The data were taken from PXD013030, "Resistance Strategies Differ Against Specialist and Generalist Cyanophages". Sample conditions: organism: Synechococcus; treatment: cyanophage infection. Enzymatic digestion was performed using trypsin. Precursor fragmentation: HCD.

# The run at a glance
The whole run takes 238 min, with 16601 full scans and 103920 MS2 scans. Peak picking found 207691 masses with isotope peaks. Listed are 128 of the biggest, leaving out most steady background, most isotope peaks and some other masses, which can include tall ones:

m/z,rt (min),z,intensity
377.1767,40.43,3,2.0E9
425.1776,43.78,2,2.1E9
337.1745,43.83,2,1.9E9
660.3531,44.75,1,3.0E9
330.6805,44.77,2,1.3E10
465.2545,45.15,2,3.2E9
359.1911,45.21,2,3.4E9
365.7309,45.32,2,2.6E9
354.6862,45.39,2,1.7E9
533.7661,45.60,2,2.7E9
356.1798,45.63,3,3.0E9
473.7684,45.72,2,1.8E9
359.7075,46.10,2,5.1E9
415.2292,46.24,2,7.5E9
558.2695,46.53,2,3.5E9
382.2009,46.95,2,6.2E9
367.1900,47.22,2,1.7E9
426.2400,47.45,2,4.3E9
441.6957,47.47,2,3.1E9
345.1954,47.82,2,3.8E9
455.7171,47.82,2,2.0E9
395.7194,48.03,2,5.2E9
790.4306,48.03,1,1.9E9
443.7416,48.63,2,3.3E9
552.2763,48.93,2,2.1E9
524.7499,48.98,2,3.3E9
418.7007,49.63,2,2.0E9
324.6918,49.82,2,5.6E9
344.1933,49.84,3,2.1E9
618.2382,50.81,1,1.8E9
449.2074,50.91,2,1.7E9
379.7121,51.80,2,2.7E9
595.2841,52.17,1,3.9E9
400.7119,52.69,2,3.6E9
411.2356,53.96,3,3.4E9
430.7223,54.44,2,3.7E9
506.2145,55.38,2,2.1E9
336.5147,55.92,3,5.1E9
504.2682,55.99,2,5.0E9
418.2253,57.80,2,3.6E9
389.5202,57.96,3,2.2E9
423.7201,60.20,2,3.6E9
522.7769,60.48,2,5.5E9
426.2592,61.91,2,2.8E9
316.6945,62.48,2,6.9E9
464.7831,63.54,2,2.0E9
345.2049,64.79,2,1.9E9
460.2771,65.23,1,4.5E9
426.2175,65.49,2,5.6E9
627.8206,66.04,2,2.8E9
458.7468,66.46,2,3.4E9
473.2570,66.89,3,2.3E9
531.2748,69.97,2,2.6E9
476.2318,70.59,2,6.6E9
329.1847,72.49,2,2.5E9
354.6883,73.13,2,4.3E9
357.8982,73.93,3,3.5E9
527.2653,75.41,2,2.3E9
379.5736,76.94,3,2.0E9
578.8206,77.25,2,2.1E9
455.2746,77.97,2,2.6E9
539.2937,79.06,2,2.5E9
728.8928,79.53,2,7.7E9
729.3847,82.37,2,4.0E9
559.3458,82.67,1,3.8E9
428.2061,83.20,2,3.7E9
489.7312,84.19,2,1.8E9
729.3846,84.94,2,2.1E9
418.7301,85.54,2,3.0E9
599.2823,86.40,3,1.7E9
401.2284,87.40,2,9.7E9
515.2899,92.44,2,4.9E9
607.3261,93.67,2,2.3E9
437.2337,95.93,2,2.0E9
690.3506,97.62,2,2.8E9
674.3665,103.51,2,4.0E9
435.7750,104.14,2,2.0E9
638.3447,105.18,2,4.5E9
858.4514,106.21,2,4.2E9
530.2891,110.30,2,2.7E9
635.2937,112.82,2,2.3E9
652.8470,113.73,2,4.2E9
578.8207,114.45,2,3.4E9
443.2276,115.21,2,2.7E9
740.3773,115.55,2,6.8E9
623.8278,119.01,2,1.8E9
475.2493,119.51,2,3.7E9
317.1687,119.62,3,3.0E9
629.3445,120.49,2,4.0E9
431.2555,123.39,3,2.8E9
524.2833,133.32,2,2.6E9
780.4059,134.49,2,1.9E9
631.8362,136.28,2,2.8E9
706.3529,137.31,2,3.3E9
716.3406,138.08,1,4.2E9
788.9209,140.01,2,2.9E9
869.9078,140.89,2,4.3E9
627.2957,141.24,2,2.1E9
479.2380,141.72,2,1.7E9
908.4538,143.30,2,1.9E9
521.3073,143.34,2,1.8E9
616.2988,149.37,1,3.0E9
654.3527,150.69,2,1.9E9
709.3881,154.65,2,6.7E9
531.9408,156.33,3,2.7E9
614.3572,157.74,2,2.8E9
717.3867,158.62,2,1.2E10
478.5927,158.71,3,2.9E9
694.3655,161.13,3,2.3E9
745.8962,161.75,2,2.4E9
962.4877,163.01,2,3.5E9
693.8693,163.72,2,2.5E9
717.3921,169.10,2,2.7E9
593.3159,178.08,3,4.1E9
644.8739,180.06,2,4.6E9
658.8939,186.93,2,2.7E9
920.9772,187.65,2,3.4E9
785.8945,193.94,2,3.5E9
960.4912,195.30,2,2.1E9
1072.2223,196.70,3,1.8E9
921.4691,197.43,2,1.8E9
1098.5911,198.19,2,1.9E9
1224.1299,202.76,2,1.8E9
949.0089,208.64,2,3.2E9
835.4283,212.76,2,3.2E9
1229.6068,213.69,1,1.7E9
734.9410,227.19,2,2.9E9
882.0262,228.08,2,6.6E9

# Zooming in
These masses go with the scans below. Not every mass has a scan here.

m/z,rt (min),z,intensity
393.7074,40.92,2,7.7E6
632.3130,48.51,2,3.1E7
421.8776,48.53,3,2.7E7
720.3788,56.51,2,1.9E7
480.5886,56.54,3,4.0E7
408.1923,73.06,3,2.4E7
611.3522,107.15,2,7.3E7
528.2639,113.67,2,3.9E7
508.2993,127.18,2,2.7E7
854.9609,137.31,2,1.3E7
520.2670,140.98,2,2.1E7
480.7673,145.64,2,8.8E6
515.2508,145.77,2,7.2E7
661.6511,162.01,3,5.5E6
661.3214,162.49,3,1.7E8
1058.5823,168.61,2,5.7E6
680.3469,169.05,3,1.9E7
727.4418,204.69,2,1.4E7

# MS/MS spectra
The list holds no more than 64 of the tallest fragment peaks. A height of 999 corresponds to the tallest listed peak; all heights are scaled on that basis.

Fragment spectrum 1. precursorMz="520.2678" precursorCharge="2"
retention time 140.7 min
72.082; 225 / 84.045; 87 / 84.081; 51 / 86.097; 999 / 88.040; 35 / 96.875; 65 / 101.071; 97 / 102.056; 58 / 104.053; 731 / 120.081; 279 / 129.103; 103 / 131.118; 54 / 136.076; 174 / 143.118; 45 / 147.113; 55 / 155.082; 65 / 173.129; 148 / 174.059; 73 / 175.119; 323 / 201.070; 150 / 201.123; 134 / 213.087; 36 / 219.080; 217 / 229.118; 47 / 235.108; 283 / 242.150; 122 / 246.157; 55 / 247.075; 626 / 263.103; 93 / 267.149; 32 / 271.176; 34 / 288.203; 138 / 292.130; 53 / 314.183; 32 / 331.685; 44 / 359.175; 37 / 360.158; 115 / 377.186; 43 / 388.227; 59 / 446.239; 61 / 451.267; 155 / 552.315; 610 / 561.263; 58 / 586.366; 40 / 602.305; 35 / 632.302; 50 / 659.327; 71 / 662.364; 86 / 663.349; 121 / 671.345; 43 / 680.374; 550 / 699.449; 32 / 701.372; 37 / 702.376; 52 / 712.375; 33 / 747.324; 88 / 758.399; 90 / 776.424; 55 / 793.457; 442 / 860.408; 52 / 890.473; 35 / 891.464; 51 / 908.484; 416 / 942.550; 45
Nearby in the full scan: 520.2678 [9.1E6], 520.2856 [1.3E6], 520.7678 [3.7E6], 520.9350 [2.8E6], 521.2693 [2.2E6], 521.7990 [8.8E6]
Best candidate: MDLQTYIR
P(correct): 0.99
Alternatives: nothing close
Ions assigned: 175.119 (y1), 288.203 (y2), 451.267 (y3), 552.315 (y4), 680.374 (y5), 793.457 (y6), 908.484 (y7), 247.075 (b2), 360.158 (b3), 271.176 (y2-NH3), 662.364 (y5-H2O), 663.349 (y5-NH3), 331.685 (y5-H2O(2+)), 776.424 (y6-NH3), 388.227 (y6-H2O(2+)), 890.473 (y7-H2O), 891.464 (y7-NH3), 219.080 (a2), 201.123 (internal DL-CO), 229.118 (internal DL), 242.150 (internal LQ), 84.045 (imm(Q-NH3)), 86.097 (imm(L/I)), 88.040 (imm(D)), 101.071 (imm(Q)), 104.053 (imm(M)), 136.076 (imm(Y))

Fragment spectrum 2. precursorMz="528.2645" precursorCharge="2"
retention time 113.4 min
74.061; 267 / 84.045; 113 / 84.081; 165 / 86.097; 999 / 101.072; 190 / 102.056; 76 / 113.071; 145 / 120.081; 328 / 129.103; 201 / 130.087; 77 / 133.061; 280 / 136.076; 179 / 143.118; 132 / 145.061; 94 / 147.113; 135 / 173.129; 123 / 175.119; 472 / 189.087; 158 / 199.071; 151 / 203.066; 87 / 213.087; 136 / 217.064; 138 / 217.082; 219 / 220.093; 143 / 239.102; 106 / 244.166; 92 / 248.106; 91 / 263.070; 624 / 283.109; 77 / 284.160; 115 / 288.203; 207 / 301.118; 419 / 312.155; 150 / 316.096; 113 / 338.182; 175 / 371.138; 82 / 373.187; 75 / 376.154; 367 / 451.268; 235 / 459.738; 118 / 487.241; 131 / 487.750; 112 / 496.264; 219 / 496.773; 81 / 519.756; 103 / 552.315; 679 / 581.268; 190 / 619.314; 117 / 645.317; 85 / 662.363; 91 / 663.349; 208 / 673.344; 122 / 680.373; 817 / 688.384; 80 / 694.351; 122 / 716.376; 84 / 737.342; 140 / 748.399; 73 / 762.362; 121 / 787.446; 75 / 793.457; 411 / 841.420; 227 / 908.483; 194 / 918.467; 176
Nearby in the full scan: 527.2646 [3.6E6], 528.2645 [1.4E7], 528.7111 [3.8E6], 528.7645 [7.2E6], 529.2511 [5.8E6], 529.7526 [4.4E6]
Compared with scan 1, this peptide measures about 15.99 Da heavier. The peaks in common include scan 1's y1, y2, y3, y4, y5, y6 and y7. Moved by the same mass: that scan's b2 to 263.070, b3 to 376.154.
Best candidate: M[Oxidation]DLQTYIR
P(correct): 0.99
Alternatives: nothing close
Ions assigned: 175.119 (y1), 288.203 (y2), 451.268 (y3), 552.315 (y4), 680.373 (y5), 793.457 (y6), 908.483 (y7), 263.070 (b2), 376.154 (b3), 662.363 (y5-H2O), 663.349 (y5-NH3), 199.071 (b2-CH4SO), 312.155 (b3-CH4SO), 496.264 (prec-CH4SO(2+)), 519.756 (prec-NH3(2+)), 74.061 (imm(T)), 84.045 (imm(Q-NH3)), 86.097 (imm(L/I)), 101.072 (imm(Q)), 136.076 (imm(Y))

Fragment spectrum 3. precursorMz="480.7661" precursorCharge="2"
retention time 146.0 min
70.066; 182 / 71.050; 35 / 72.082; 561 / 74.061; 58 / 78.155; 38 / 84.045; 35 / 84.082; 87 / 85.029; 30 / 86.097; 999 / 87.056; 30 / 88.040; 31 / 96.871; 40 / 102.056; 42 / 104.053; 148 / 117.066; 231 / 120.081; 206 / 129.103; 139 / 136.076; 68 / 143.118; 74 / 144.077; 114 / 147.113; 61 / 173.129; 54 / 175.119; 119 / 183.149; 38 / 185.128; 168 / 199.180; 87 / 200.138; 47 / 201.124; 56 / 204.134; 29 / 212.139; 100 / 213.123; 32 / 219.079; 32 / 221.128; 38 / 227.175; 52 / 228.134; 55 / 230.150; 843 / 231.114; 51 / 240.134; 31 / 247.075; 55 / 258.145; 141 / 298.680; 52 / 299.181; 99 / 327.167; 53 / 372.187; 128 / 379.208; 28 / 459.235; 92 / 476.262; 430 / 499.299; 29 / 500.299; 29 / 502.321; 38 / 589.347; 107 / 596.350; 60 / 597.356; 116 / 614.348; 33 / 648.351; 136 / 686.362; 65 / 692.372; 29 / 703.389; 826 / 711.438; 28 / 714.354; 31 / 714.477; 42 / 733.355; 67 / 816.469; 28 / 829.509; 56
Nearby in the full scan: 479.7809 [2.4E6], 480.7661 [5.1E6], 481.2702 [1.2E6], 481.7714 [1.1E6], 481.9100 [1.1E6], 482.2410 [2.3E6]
Best candidate: [Carbamidomethyl]-SINLPGFR
P(correct): 0.85
Alternatives: anything else 0.15
Ions assigned: 175.119 (y1), 379.208 (y3), 476.262 (y4), 589.347 (y5), 703.389 (y6), 816.469 (y7), 258.145 (b2), 372.187 (b3), 459.235 (y4-NH3), 686.362 (y6-NH3), 240.134 (b2-H2O), 117.066 (a1), 230.150 (a2), 200.138 (internal IN-CO), 228.134 (internal IN), 70.066 (imm(P)), 86.097 (imm(L/I)), 87.056 (imm(N)), 120.081 (imm(F))

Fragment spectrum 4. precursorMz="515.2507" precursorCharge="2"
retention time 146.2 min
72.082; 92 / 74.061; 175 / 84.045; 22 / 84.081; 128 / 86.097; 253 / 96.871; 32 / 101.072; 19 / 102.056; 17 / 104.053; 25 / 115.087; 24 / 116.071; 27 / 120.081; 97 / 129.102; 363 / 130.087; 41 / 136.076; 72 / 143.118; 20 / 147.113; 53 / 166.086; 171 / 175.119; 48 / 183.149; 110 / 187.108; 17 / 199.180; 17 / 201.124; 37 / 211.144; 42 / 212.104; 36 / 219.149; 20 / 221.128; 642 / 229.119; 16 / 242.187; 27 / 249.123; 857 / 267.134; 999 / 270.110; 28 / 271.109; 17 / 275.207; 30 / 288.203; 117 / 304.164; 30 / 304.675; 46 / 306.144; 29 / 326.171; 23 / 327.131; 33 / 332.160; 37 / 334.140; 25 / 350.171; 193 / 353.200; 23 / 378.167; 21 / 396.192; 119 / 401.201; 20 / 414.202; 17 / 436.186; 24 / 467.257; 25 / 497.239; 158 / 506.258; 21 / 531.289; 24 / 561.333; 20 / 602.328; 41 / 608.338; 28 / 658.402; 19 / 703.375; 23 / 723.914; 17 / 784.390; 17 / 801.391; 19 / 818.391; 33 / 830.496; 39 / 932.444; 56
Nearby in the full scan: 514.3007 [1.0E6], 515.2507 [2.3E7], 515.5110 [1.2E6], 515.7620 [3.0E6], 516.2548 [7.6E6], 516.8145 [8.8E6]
Best candidate: PNDTAQDIR
P(correct): 0.90
Alternatives: nothing close
Ions assigned: 175.119 (y1), 288.203 (y2), 531.289 (y4), 602.328 (y5), 703.375 (y6), 932.444 (y8), 212.104 (b2), 327.131 (b3), 74.061 (imm(T)), 84.045 (imm(Q-NH3)), 86.097 (imm(L/I)), 101.072 (imm(Q))

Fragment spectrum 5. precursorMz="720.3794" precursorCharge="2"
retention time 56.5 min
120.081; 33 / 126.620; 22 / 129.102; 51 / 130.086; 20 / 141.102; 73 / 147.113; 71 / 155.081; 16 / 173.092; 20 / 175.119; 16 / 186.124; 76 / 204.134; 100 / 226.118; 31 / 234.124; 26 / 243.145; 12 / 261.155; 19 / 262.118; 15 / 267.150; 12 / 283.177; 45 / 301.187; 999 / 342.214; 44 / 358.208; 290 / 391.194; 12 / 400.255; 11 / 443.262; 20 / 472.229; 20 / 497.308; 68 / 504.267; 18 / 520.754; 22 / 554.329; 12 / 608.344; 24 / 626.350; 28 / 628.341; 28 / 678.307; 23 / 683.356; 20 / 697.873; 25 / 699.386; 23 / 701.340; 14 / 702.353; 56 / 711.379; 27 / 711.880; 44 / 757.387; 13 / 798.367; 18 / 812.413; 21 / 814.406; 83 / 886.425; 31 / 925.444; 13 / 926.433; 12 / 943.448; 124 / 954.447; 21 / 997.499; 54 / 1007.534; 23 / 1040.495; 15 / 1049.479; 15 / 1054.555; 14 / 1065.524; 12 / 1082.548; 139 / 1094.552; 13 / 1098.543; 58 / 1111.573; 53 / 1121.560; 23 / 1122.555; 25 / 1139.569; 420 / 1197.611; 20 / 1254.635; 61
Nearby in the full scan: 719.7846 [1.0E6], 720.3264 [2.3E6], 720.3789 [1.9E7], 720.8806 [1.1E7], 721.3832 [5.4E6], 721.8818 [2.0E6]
Best candidate: GKGVTGQADEPVPGK
P(correct): 0.99
Alternatives: nothing close
Ions assigned: 147.113 (y1), 204.134 (y2), 301.187 (y3), 400.255 (y4), 497.308 (y5), 626.350 (y6), 812.413 (y8), 997.499 (y10), 1098.543 (y11), 1197.611 (y12), 1254.635 (y13), 186.124 (b2), 243.145 (b3), 342.214 (b4), 443.262 (b5), 628.341 (b7), 699.386 (b8), 814.406 (b9), 943.448 (b10), 472.229 (b10(2+)), 1040.495 (b11), 520.754 (b11(2+)), 1139.569 (b12), 129.102 (y1-H2O), 130.086 (y1-NH3), 283.177 (y3-H2O), 608.344 (y6-H2O), 683.356 (y14-NH3(2+)), 226.118 (b3-NH3), 925.444 (b10-H2O), 1121.560 (b12-H2O), 1111.573 (a12), 711.379 (prec-H2O(2+)), 155.081 (internal PG), 711.880 (prec-H2O(2+)+i), 1122.555 (b12-H2O+i)

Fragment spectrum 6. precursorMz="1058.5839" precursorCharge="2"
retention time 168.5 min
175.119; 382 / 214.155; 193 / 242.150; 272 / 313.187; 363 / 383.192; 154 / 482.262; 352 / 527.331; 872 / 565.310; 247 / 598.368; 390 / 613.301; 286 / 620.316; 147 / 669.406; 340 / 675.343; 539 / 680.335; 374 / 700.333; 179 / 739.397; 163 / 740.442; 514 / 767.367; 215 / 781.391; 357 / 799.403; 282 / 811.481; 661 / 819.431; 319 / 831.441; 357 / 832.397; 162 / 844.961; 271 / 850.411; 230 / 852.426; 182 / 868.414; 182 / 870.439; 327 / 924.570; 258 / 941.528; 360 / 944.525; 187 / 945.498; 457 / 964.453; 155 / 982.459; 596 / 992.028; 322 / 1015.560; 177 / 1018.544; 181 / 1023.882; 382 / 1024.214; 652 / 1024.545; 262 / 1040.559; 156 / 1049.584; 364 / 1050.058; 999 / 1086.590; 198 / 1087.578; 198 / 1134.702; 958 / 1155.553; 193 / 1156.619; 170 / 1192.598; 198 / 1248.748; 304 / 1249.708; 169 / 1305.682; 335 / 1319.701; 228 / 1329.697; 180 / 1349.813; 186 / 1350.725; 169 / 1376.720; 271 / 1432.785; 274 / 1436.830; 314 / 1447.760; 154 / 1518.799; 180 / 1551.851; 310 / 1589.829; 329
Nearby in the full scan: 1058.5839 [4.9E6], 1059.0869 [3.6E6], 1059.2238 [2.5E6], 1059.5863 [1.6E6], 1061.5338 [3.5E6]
Best candidate: LLSGGHDSTNPLLAAAAPLAAR
P(correct): 0.99
Alternatives: nothing close
Ions assigned: 175.119 (y1), 527.331 (y5), 598.368 (y6), 669.406 (y7), 740.442 (y8), 811.481 (y9), 924.570 (y10), 1134.702 (y12), 1248.748 (y13), 1436.830 (y15), 1551.851 (y16), 844.961 (y17(2+)), 945.498 (y20(2+)), 565.310 (b6), 680.335 (b7), 767.367 (b8), 868.414 (b9), 982.459 (b10), 1192.598 (b12), 1305.682 (b13), 1376.720 (b14), 1447.760 (b15), 1518.799 (b16), 1589.829 (b17), 850.411 (b9-H2O), 964.453 (b10-H2O), 1049.584 (prec-H2O(2+))

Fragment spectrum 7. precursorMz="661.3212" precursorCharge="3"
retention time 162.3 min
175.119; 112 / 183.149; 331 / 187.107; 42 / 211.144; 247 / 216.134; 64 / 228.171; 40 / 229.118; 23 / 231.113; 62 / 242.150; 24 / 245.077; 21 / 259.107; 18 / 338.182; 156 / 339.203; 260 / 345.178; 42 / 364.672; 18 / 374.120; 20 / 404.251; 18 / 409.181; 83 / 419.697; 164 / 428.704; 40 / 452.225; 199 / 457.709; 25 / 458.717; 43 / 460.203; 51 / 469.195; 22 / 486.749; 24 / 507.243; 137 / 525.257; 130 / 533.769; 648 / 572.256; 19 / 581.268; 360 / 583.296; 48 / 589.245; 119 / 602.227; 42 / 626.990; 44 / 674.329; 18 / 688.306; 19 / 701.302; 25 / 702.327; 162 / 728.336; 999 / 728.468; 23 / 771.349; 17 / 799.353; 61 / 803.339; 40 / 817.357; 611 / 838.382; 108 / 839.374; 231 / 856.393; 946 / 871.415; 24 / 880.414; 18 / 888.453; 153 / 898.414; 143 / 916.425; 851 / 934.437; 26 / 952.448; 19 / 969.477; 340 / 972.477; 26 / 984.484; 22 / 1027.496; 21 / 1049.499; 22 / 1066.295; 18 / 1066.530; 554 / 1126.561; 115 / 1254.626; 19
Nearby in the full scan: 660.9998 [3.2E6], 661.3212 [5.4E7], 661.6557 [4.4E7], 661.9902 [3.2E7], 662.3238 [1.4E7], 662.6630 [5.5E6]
Best candidate: SKEDELDVPLQFENYR
P(correct): 0.99
Alternatives: nothing close
Ions assigned: 175.119 (y1), 338.182 (y2), 452.225 (y3), 581.268 (y4), 728.336 (y5), 364.672 (y5(2+)), 856.393 (y6), 428.704 (y6(2+)), 969.477 (y7), 1066.530 (y8), 533.769 (y8(2+)), 216.134 (b2), 345.178 (b3), 460.203 (b4), 589.245 (b5), 702.327 (b6), 817.357 (b7), 409.181 (b7(2+)), 916.425 (b8), 458.717 (b8(2+)), 507.243 (b9(2+)), 1126.561 (b10), 1254.626 (b11), 838.382 (y6-H2O), 839.374 (y6-NH3), 419.697 (y6-H2O(2+)), 952.448 (y7-NH3), 1049.499 (y8-NH3), 525.257 (y8-NH3(2+)), 799.353 (b7-H2O), 898.414 (b8-H2O), 183.149 (internal PL-CO), 211.144 (internal PL), 229.118 (internal LD), 242.150 (internal LQ), 245.077 (internal ED), 339.203 (internal PLQ), 374.120 (internal EDE)

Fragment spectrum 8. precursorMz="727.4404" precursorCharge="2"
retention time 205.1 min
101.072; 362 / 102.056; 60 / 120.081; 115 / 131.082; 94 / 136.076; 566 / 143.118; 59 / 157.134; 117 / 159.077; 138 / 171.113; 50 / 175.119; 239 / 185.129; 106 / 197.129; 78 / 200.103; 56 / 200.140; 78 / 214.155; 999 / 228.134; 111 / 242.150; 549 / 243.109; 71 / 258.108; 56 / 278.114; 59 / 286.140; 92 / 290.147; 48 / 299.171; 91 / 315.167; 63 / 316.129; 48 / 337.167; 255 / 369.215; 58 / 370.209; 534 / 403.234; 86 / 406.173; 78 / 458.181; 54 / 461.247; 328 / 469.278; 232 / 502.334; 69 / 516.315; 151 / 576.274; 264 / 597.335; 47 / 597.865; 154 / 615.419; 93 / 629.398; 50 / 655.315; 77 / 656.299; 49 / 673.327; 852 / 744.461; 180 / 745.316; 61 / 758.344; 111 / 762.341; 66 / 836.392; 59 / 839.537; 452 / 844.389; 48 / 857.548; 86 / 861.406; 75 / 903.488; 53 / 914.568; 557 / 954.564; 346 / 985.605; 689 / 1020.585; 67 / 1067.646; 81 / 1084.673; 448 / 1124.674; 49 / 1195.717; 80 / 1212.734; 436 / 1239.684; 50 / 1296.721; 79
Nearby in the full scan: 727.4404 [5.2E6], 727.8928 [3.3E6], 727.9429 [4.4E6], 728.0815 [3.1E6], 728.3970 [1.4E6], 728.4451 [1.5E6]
Best candidate: [Carbamidomethyl]-ALQVAGLEITLIR
P(correct): 0.70
Alternatives: anything else 0.30
Ions assigned: 175.119 (y1), 502.334 (y4), 615.419 (y5), 744.461 (y6), 857.548 (y7), 914.568 (y8), 985.605 (y9), 1084.673 (y10), 1212.734 (y11), 242.150 (b2), 370.209 (b3), 469.278 (b4), 597.335 (b6), 839.537 (y7-H2O), 1067.646 (y10-NH3), 597.865 (y11-H2O(2+)), 101.072 (a1), 214.155 (a2), 143.118 (internal VA-CO), 171.113 (internal VA), 200.140 (internal QV-CO), 228.134 (internal QV), 299.171 (internal QVA), 102.056 (imm(E))

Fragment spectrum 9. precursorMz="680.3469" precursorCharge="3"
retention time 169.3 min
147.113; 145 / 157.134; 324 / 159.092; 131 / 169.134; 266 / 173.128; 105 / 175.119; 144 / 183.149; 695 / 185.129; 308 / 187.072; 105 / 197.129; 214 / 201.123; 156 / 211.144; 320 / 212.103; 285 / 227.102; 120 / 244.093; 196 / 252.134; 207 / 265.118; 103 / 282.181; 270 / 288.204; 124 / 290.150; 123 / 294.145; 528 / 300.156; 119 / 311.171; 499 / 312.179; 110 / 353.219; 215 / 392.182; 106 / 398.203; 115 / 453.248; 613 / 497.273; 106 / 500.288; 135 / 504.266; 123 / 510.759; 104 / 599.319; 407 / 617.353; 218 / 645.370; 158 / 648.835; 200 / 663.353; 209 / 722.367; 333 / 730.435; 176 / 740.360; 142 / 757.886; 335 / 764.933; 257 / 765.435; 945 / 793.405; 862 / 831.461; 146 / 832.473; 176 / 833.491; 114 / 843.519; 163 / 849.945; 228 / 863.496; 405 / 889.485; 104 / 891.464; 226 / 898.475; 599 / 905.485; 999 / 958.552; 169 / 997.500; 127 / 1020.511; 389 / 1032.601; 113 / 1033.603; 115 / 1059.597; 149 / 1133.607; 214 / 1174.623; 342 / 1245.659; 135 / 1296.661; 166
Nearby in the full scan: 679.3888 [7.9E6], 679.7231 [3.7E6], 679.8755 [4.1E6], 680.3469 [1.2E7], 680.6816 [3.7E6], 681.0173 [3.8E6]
Best candidate: GGEPIAAFYLDPYSRPASK
P(correct): 0.99
Alternatives: nothing close
Ions assigned: 147.113 (y1), 645.370 (y6), 905.485 (y8), 453.248 (y8(2+)), 1020.511 (y9), 510.759 (y9(2+)), 1133.607 (y10), 1296.661 (y11), 648.835 (y11(2+)), 722.367 (y12(2+)), 757.886 (y13(2+)), 793.405 (y14(2+)), 849.945 (y15(2+)), 898.475 (y16(2+)), 599.319 (y16(3+)), 244.093 (b3), 282.181 (internal PIA), 290.150 (internal AAF), 353.219 (internal PIAA), 392.182 (internal YLD), 500.288 (internal PIAAF), 663.353 (internal PIAAFY)

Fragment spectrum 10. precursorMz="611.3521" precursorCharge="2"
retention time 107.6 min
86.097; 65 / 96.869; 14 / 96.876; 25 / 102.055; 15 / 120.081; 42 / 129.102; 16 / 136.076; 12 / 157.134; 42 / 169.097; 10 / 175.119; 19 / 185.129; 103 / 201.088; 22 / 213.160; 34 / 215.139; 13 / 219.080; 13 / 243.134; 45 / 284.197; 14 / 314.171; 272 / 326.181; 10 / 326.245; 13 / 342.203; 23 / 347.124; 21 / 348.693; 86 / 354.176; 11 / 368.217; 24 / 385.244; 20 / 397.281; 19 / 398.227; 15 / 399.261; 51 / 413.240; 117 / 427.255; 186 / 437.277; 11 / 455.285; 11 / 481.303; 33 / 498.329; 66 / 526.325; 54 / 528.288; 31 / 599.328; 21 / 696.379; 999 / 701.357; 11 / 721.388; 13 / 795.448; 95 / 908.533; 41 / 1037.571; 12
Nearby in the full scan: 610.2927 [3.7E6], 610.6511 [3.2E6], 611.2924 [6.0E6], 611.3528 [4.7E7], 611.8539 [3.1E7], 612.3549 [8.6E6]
Best candidate: LAELVPAGGAPAR
P(correct): 0.99
Alternatives: nothing close
Ions assigned: 175.119 (y1), 528.288 (y6), 599.328 (y7), 696.379 (y8), 348.693 (y8(2+)), 795.448 (y9), 398.227 (y9(2+)), 908.533 (y10), 1037.571 (y11), 185.129 (b2), 314.171 (b3), 427.255 (b4), 526.325 (b5), 326.181 (y3-NH3), 157.134 (a2), 399.261 (a4), 498.329 (a5), 169.097 (internal PA), 201.088 (internal AE), 213.160 (internal LV), 215.139 (internal EL-CO), 243.134 (internal EL), 342.203 (internal ELV), 354.176 (internal PAGGA), 413.240 (internal AELV), 86.097 (imm(L/I)), 102.055 (imm(E))

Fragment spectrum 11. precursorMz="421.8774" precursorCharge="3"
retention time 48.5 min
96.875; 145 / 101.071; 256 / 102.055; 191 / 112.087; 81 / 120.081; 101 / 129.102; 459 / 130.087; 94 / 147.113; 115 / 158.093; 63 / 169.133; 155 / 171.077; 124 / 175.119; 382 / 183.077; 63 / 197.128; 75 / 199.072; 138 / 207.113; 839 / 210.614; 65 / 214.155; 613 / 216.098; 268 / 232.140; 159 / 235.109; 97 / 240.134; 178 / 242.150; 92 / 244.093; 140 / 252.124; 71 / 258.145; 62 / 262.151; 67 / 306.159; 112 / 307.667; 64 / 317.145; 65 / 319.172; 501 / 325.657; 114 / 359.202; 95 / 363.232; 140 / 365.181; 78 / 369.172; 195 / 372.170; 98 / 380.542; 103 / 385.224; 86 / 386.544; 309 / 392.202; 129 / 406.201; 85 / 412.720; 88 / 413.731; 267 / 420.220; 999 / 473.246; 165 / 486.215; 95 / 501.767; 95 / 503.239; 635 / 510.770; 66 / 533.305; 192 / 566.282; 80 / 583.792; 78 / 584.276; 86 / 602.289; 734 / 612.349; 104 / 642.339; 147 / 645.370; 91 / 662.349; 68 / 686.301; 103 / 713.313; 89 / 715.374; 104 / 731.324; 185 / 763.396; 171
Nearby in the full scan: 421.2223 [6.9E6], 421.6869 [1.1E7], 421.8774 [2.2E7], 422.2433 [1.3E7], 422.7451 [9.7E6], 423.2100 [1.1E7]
Best candidate: [Carbamidomethyl]-GEEKTEITGSR
P(correct): 0.65
Alternatives: GE[Carbamidomethyl]EKTEITGSR 0.10; anything else 0.25
Ions assigned under the best match: 175.119 (y1), 262.151 (y2), 319.172 (y3), 420.220 (y4), 210.614 (y4(2+)), 533.305 (y5), 662.349 (y6), 763.396 (y7), 510.770 (y9(2+)), 244.093 (b2), 731.324 (b6), 158.093 (y1-NH3), 501.767 (y9-H2O(2+)), 566.282 (y10-H2O(2+)), 713.313 (b6-H2O), 216.098 (a2), 102.055 (imm(E)), 112.087 (imm(R-NH3))

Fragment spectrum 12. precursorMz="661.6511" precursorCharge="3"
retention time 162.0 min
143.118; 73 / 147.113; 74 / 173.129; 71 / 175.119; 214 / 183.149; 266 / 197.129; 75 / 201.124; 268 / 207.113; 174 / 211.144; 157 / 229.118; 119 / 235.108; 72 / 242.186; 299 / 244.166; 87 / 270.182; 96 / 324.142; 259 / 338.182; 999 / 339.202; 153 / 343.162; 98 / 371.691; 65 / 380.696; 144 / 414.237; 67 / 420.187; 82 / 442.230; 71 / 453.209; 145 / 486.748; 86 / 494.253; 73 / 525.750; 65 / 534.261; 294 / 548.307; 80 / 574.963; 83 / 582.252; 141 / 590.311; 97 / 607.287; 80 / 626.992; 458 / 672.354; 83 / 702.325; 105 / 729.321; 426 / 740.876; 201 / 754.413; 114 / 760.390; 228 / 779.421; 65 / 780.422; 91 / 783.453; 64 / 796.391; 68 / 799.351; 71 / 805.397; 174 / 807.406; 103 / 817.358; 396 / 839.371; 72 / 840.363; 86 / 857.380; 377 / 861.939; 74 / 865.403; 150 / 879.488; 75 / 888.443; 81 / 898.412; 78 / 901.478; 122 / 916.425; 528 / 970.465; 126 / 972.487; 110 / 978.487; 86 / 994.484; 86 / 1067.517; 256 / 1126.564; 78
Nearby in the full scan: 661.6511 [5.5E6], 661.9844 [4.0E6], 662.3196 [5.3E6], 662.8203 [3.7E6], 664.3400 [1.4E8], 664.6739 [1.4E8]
Relative to scan 7, the neutral mass is about 0.99 Da heavier. Shared peaks include that scan's b6, b7, b8, b10, y1 and y2. Moved by the same mass: that scan's y3 to 453.209, y4 to 582.252, y5 to 729.321, y6 to 857.380, y7 to 970.465.
Best candidate: SKEDELDVPLQFEN[Deamidated]YR
P(correct): 0.99
Alternatives: nothing close
Ions assigned: 175.119 (y1), 338.182 (y2), 453.209 (y3), 582.252 (y4), 729.321 (y5), 857.380 (y6), 970.465 (y7), 1067.517 (y8), 534.261 (y8(2+)), 702.325 (b6), 817.358 (b7), 916.425 (b8), 1126.564 (b10), 839.371 (y6-H2O), 420.187 (y6-H2O(2+)), 525.750 (y8-NH3(2+)), 799.351 (b7-H2O), 898.412 (b8-H2O), 183.149 (internal PL-CO), 197.129 (internal VP), 201.124 (internal LD-CO), 211.144 (internal PL), 229.118 (internal LD), 339.202 (internal PLQ)

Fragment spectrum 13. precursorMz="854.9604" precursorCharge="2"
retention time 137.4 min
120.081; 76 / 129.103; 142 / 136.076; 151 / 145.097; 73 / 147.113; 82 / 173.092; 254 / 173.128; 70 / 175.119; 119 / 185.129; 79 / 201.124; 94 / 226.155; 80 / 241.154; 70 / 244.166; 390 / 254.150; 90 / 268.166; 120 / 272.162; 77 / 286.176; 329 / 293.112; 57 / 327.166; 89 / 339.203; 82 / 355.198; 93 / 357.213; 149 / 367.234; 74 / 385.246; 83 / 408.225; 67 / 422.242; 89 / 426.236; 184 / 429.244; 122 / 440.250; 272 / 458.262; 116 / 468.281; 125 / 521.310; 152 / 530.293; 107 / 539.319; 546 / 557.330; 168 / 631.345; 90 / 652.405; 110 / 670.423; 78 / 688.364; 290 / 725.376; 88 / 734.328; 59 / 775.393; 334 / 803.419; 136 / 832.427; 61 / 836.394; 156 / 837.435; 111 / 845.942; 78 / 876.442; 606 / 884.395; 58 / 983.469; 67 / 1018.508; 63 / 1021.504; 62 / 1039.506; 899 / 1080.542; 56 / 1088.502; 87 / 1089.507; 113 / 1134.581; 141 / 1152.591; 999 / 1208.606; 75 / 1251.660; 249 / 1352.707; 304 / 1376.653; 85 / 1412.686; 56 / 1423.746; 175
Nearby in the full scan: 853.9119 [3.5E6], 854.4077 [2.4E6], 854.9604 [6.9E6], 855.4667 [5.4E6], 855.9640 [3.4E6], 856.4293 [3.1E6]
Best candidate: TAIATVLYTSGTTGQPK
P(correct): 0.99
Alternatives: nothing close
Ions assigned: 147.113 (y1), 244.166 (y2), 429.244 (y4), 530.293 (y5), 631.345 (y6), 688.364 (y7), 775.393 (y8), 876.442 (y9), 1039.506 (y10), 1152.591 (y11), 1251.660 (y12), 1352.707 (y13), 1423.746 (y14), 173.092 (b2), 286.176 (b3), 357.213 (b4), 458.262 (b5), 557.330 (b6), 129.103 (y1-H2O), 226.155 (y2-H2O), 355.198 (y3-NH3), 1021.504 (y10-H2O), 1134.581 (y11-H2O), 268.166 (b3-H2O), 339.203 (b4-H2O), 440.250 (b5-H2O), 539.319 (b6-H2O), 652.405 (b7-H2O), 145.097 (a2), 173.128 (internal TV-CO), 185.129 (internal AI), 201.124 (internal TV), 254.150 (internal ATV-H2O), 272.162 (internal ATV), 385.246 (internal IATV), 136.076 (imm(Y))

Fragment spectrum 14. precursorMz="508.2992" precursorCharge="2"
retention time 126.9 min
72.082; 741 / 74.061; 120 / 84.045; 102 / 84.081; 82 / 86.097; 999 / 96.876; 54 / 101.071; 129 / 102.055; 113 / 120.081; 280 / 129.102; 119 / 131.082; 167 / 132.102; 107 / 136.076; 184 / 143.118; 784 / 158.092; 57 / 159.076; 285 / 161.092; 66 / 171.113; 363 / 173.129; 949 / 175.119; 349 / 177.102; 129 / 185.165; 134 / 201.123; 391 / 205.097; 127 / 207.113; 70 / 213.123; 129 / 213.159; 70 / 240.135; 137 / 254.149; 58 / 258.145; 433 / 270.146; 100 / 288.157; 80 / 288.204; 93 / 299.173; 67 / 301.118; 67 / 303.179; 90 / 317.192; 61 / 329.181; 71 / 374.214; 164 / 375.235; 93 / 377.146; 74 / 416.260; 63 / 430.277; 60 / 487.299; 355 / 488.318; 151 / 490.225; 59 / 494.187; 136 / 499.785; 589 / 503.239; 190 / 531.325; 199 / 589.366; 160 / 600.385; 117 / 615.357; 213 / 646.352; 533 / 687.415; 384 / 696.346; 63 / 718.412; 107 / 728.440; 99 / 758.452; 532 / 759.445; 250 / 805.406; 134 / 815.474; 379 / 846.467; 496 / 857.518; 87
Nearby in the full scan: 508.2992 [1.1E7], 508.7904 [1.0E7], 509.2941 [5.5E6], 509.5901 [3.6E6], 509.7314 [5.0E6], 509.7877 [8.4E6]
Best candidate: SAVASLLAQR
P(correct): 0.98
Alternatives: nothing close
Ions assigned: 175.119 (y1), 303.179 (y2), 374.214 (y3), 487.299 (y4), 600.385 (y5), 687.415 (y6), 758.452 (y7), 857.518 (y8), 159.076 (b2), 258.145 (b3), 329.181 (b4), 158.092 (y1-NH3), 240.135 (b3-H2O), 131.082 (a2), 499.785 (prec-NH3(2+)), 72.082 (imm(V)), 84.045 (imm(Q-NH3)), 86.097 (imm(L/I)), 101.071 (imm(Q))

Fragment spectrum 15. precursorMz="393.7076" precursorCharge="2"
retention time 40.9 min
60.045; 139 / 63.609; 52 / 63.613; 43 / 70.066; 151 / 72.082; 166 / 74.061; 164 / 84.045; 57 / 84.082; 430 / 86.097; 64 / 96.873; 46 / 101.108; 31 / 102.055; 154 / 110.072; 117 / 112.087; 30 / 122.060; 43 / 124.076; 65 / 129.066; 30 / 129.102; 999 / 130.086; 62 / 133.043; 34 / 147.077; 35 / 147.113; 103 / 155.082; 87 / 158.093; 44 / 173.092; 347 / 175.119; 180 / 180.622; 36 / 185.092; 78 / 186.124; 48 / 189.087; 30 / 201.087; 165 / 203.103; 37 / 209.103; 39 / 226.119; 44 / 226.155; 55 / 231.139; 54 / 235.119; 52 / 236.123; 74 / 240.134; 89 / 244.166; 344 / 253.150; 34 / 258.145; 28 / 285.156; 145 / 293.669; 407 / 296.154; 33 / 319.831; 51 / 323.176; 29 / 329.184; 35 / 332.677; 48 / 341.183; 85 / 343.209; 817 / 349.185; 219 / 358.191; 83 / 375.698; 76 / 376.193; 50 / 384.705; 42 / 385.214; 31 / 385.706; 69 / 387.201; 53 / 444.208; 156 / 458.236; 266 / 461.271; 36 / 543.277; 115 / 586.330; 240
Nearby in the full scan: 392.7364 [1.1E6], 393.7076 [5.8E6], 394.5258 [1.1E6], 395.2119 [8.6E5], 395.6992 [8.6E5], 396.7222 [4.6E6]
Best candidate: AEKDPAR
P(correct): 0.98
Alternatives: nothing close
Ions assigned: 175.119 (y1), 343.209 (y3), 458.236 (y4), 586.330 (y5), 293.669 (y5(2+)), 358.191 (y6(2+)), 201.087 (b2), 329.184 (b3), 444.208 (b4), 158.093 (y1-NH3), 285.156 (y5-NH3(2+)), 349.185 (y6-H2O(2+)), 173.092 (a2), 384.705 (prec-H2O(2+)), 240.134 (internal EK-H2O), 258.145 (internal EK), 341.183 (internal KDP), 70.066 (imm(P)), 84.045 (imm(E-H2O)), 84.082 (imm(K-NH3)), 101.108 (imm(K)), 102.055 (imm(E)), 112.087 (imm(R-NH3))

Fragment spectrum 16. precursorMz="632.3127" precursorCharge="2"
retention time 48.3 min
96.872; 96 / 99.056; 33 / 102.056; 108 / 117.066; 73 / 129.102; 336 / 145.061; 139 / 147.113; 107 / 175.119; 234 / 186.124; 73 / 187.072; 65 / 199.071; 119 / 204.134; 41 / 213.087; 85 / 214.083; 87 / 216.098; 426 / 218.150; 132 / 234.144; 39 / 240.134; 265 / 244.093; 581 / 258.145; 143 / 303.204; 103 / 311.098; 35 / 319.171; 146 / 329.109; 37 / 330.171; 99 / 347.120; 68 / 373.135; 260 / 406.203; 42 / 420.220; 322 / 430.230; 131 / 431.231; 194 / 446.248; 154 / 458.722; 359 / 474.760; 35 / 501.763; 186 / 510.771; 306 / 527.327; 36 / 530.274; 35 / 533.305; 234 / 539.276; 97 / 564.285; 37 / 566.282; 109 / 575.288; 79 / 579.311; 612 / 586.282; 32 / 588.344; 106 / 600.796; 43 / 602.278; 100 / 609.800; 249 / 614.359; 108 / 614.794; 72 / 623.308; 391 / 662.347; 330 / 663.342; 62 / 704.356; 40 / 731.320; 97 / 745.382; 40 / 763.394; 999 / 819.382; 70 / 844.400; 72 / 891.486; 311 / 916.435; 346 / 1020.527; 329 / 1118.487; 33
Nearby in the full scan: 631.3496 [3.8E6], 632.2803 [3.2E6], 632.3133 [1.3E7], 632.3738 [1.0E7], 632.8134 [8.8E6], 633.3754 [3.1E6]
Best candidate: [Carbamidomethyl]-GEEKTEITGSR
P(correct): 0.85
Alternatives: anything else 0.15
Ions assigned: 175.119 (y1), 319.171 (y3), 420.220 (y4), 533.305 (y5), 662.347 (y6), 763.394 (y7), 891.486 (y8), 446.248 (y8(2+)), 1020.527 (y9), 510.771 (y9(2+)), 575.288 (y10(2+)), 244.093 (b2), 373.135 (b3), 602.278 (b5), 731.320 (b6), 844.400 (b7), 745.382 (y7-H2O), 501.763 (y9-H2O(2+)), 566.282 (y10-H2O(2+)), 216.098 (a2), 623.308 (prec-H2O(2+)), 117.066 (internal GS-CO), 145.061 (internal GS), 240.134 (internal EK-H2O), 258.145 (internal EK), 102.056 (imm(E))

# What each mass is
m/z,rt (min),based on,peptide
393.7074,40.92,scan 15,AEKDPAR
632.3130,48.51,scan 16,[Carbamidomethyl]-GEEKTEITGSR
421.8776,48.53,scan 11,[Carbamidomethyl]-GEEKTEITGSR (uncertain)
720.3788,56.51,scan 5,GKGVTGQADEPVPGK
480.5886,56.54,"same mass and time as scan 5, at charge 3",GKGVTGQADEPVPGK
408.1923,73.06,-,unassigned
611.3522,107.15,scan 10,LAELVPAGGAPAR
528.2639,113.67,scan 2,M[Oxidation]DLQTYIR
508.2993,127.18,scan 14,SAVASLLAQR
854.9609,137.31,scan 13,TAIATVLYTSGTTGQPK
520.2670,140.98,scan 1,MDLQTYIR
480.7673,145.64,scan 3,[Carbamidomethyl]-SINLPGFR
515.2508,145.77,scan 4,PNDTAQDIR
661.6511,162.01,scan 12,SKEDELDVPLQFEN[Deamidated]YR
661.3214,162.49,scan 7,SKEDELDVPLQFENYR
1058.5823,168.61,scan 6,LLSGGHDSTNPLLAAAAPLAAR
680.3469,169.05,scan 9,GGEPIAAFYLDPYSRPASK
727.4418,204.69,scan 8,[Carbamidomethyl]-ALQVAGLEITLIR (uncertain)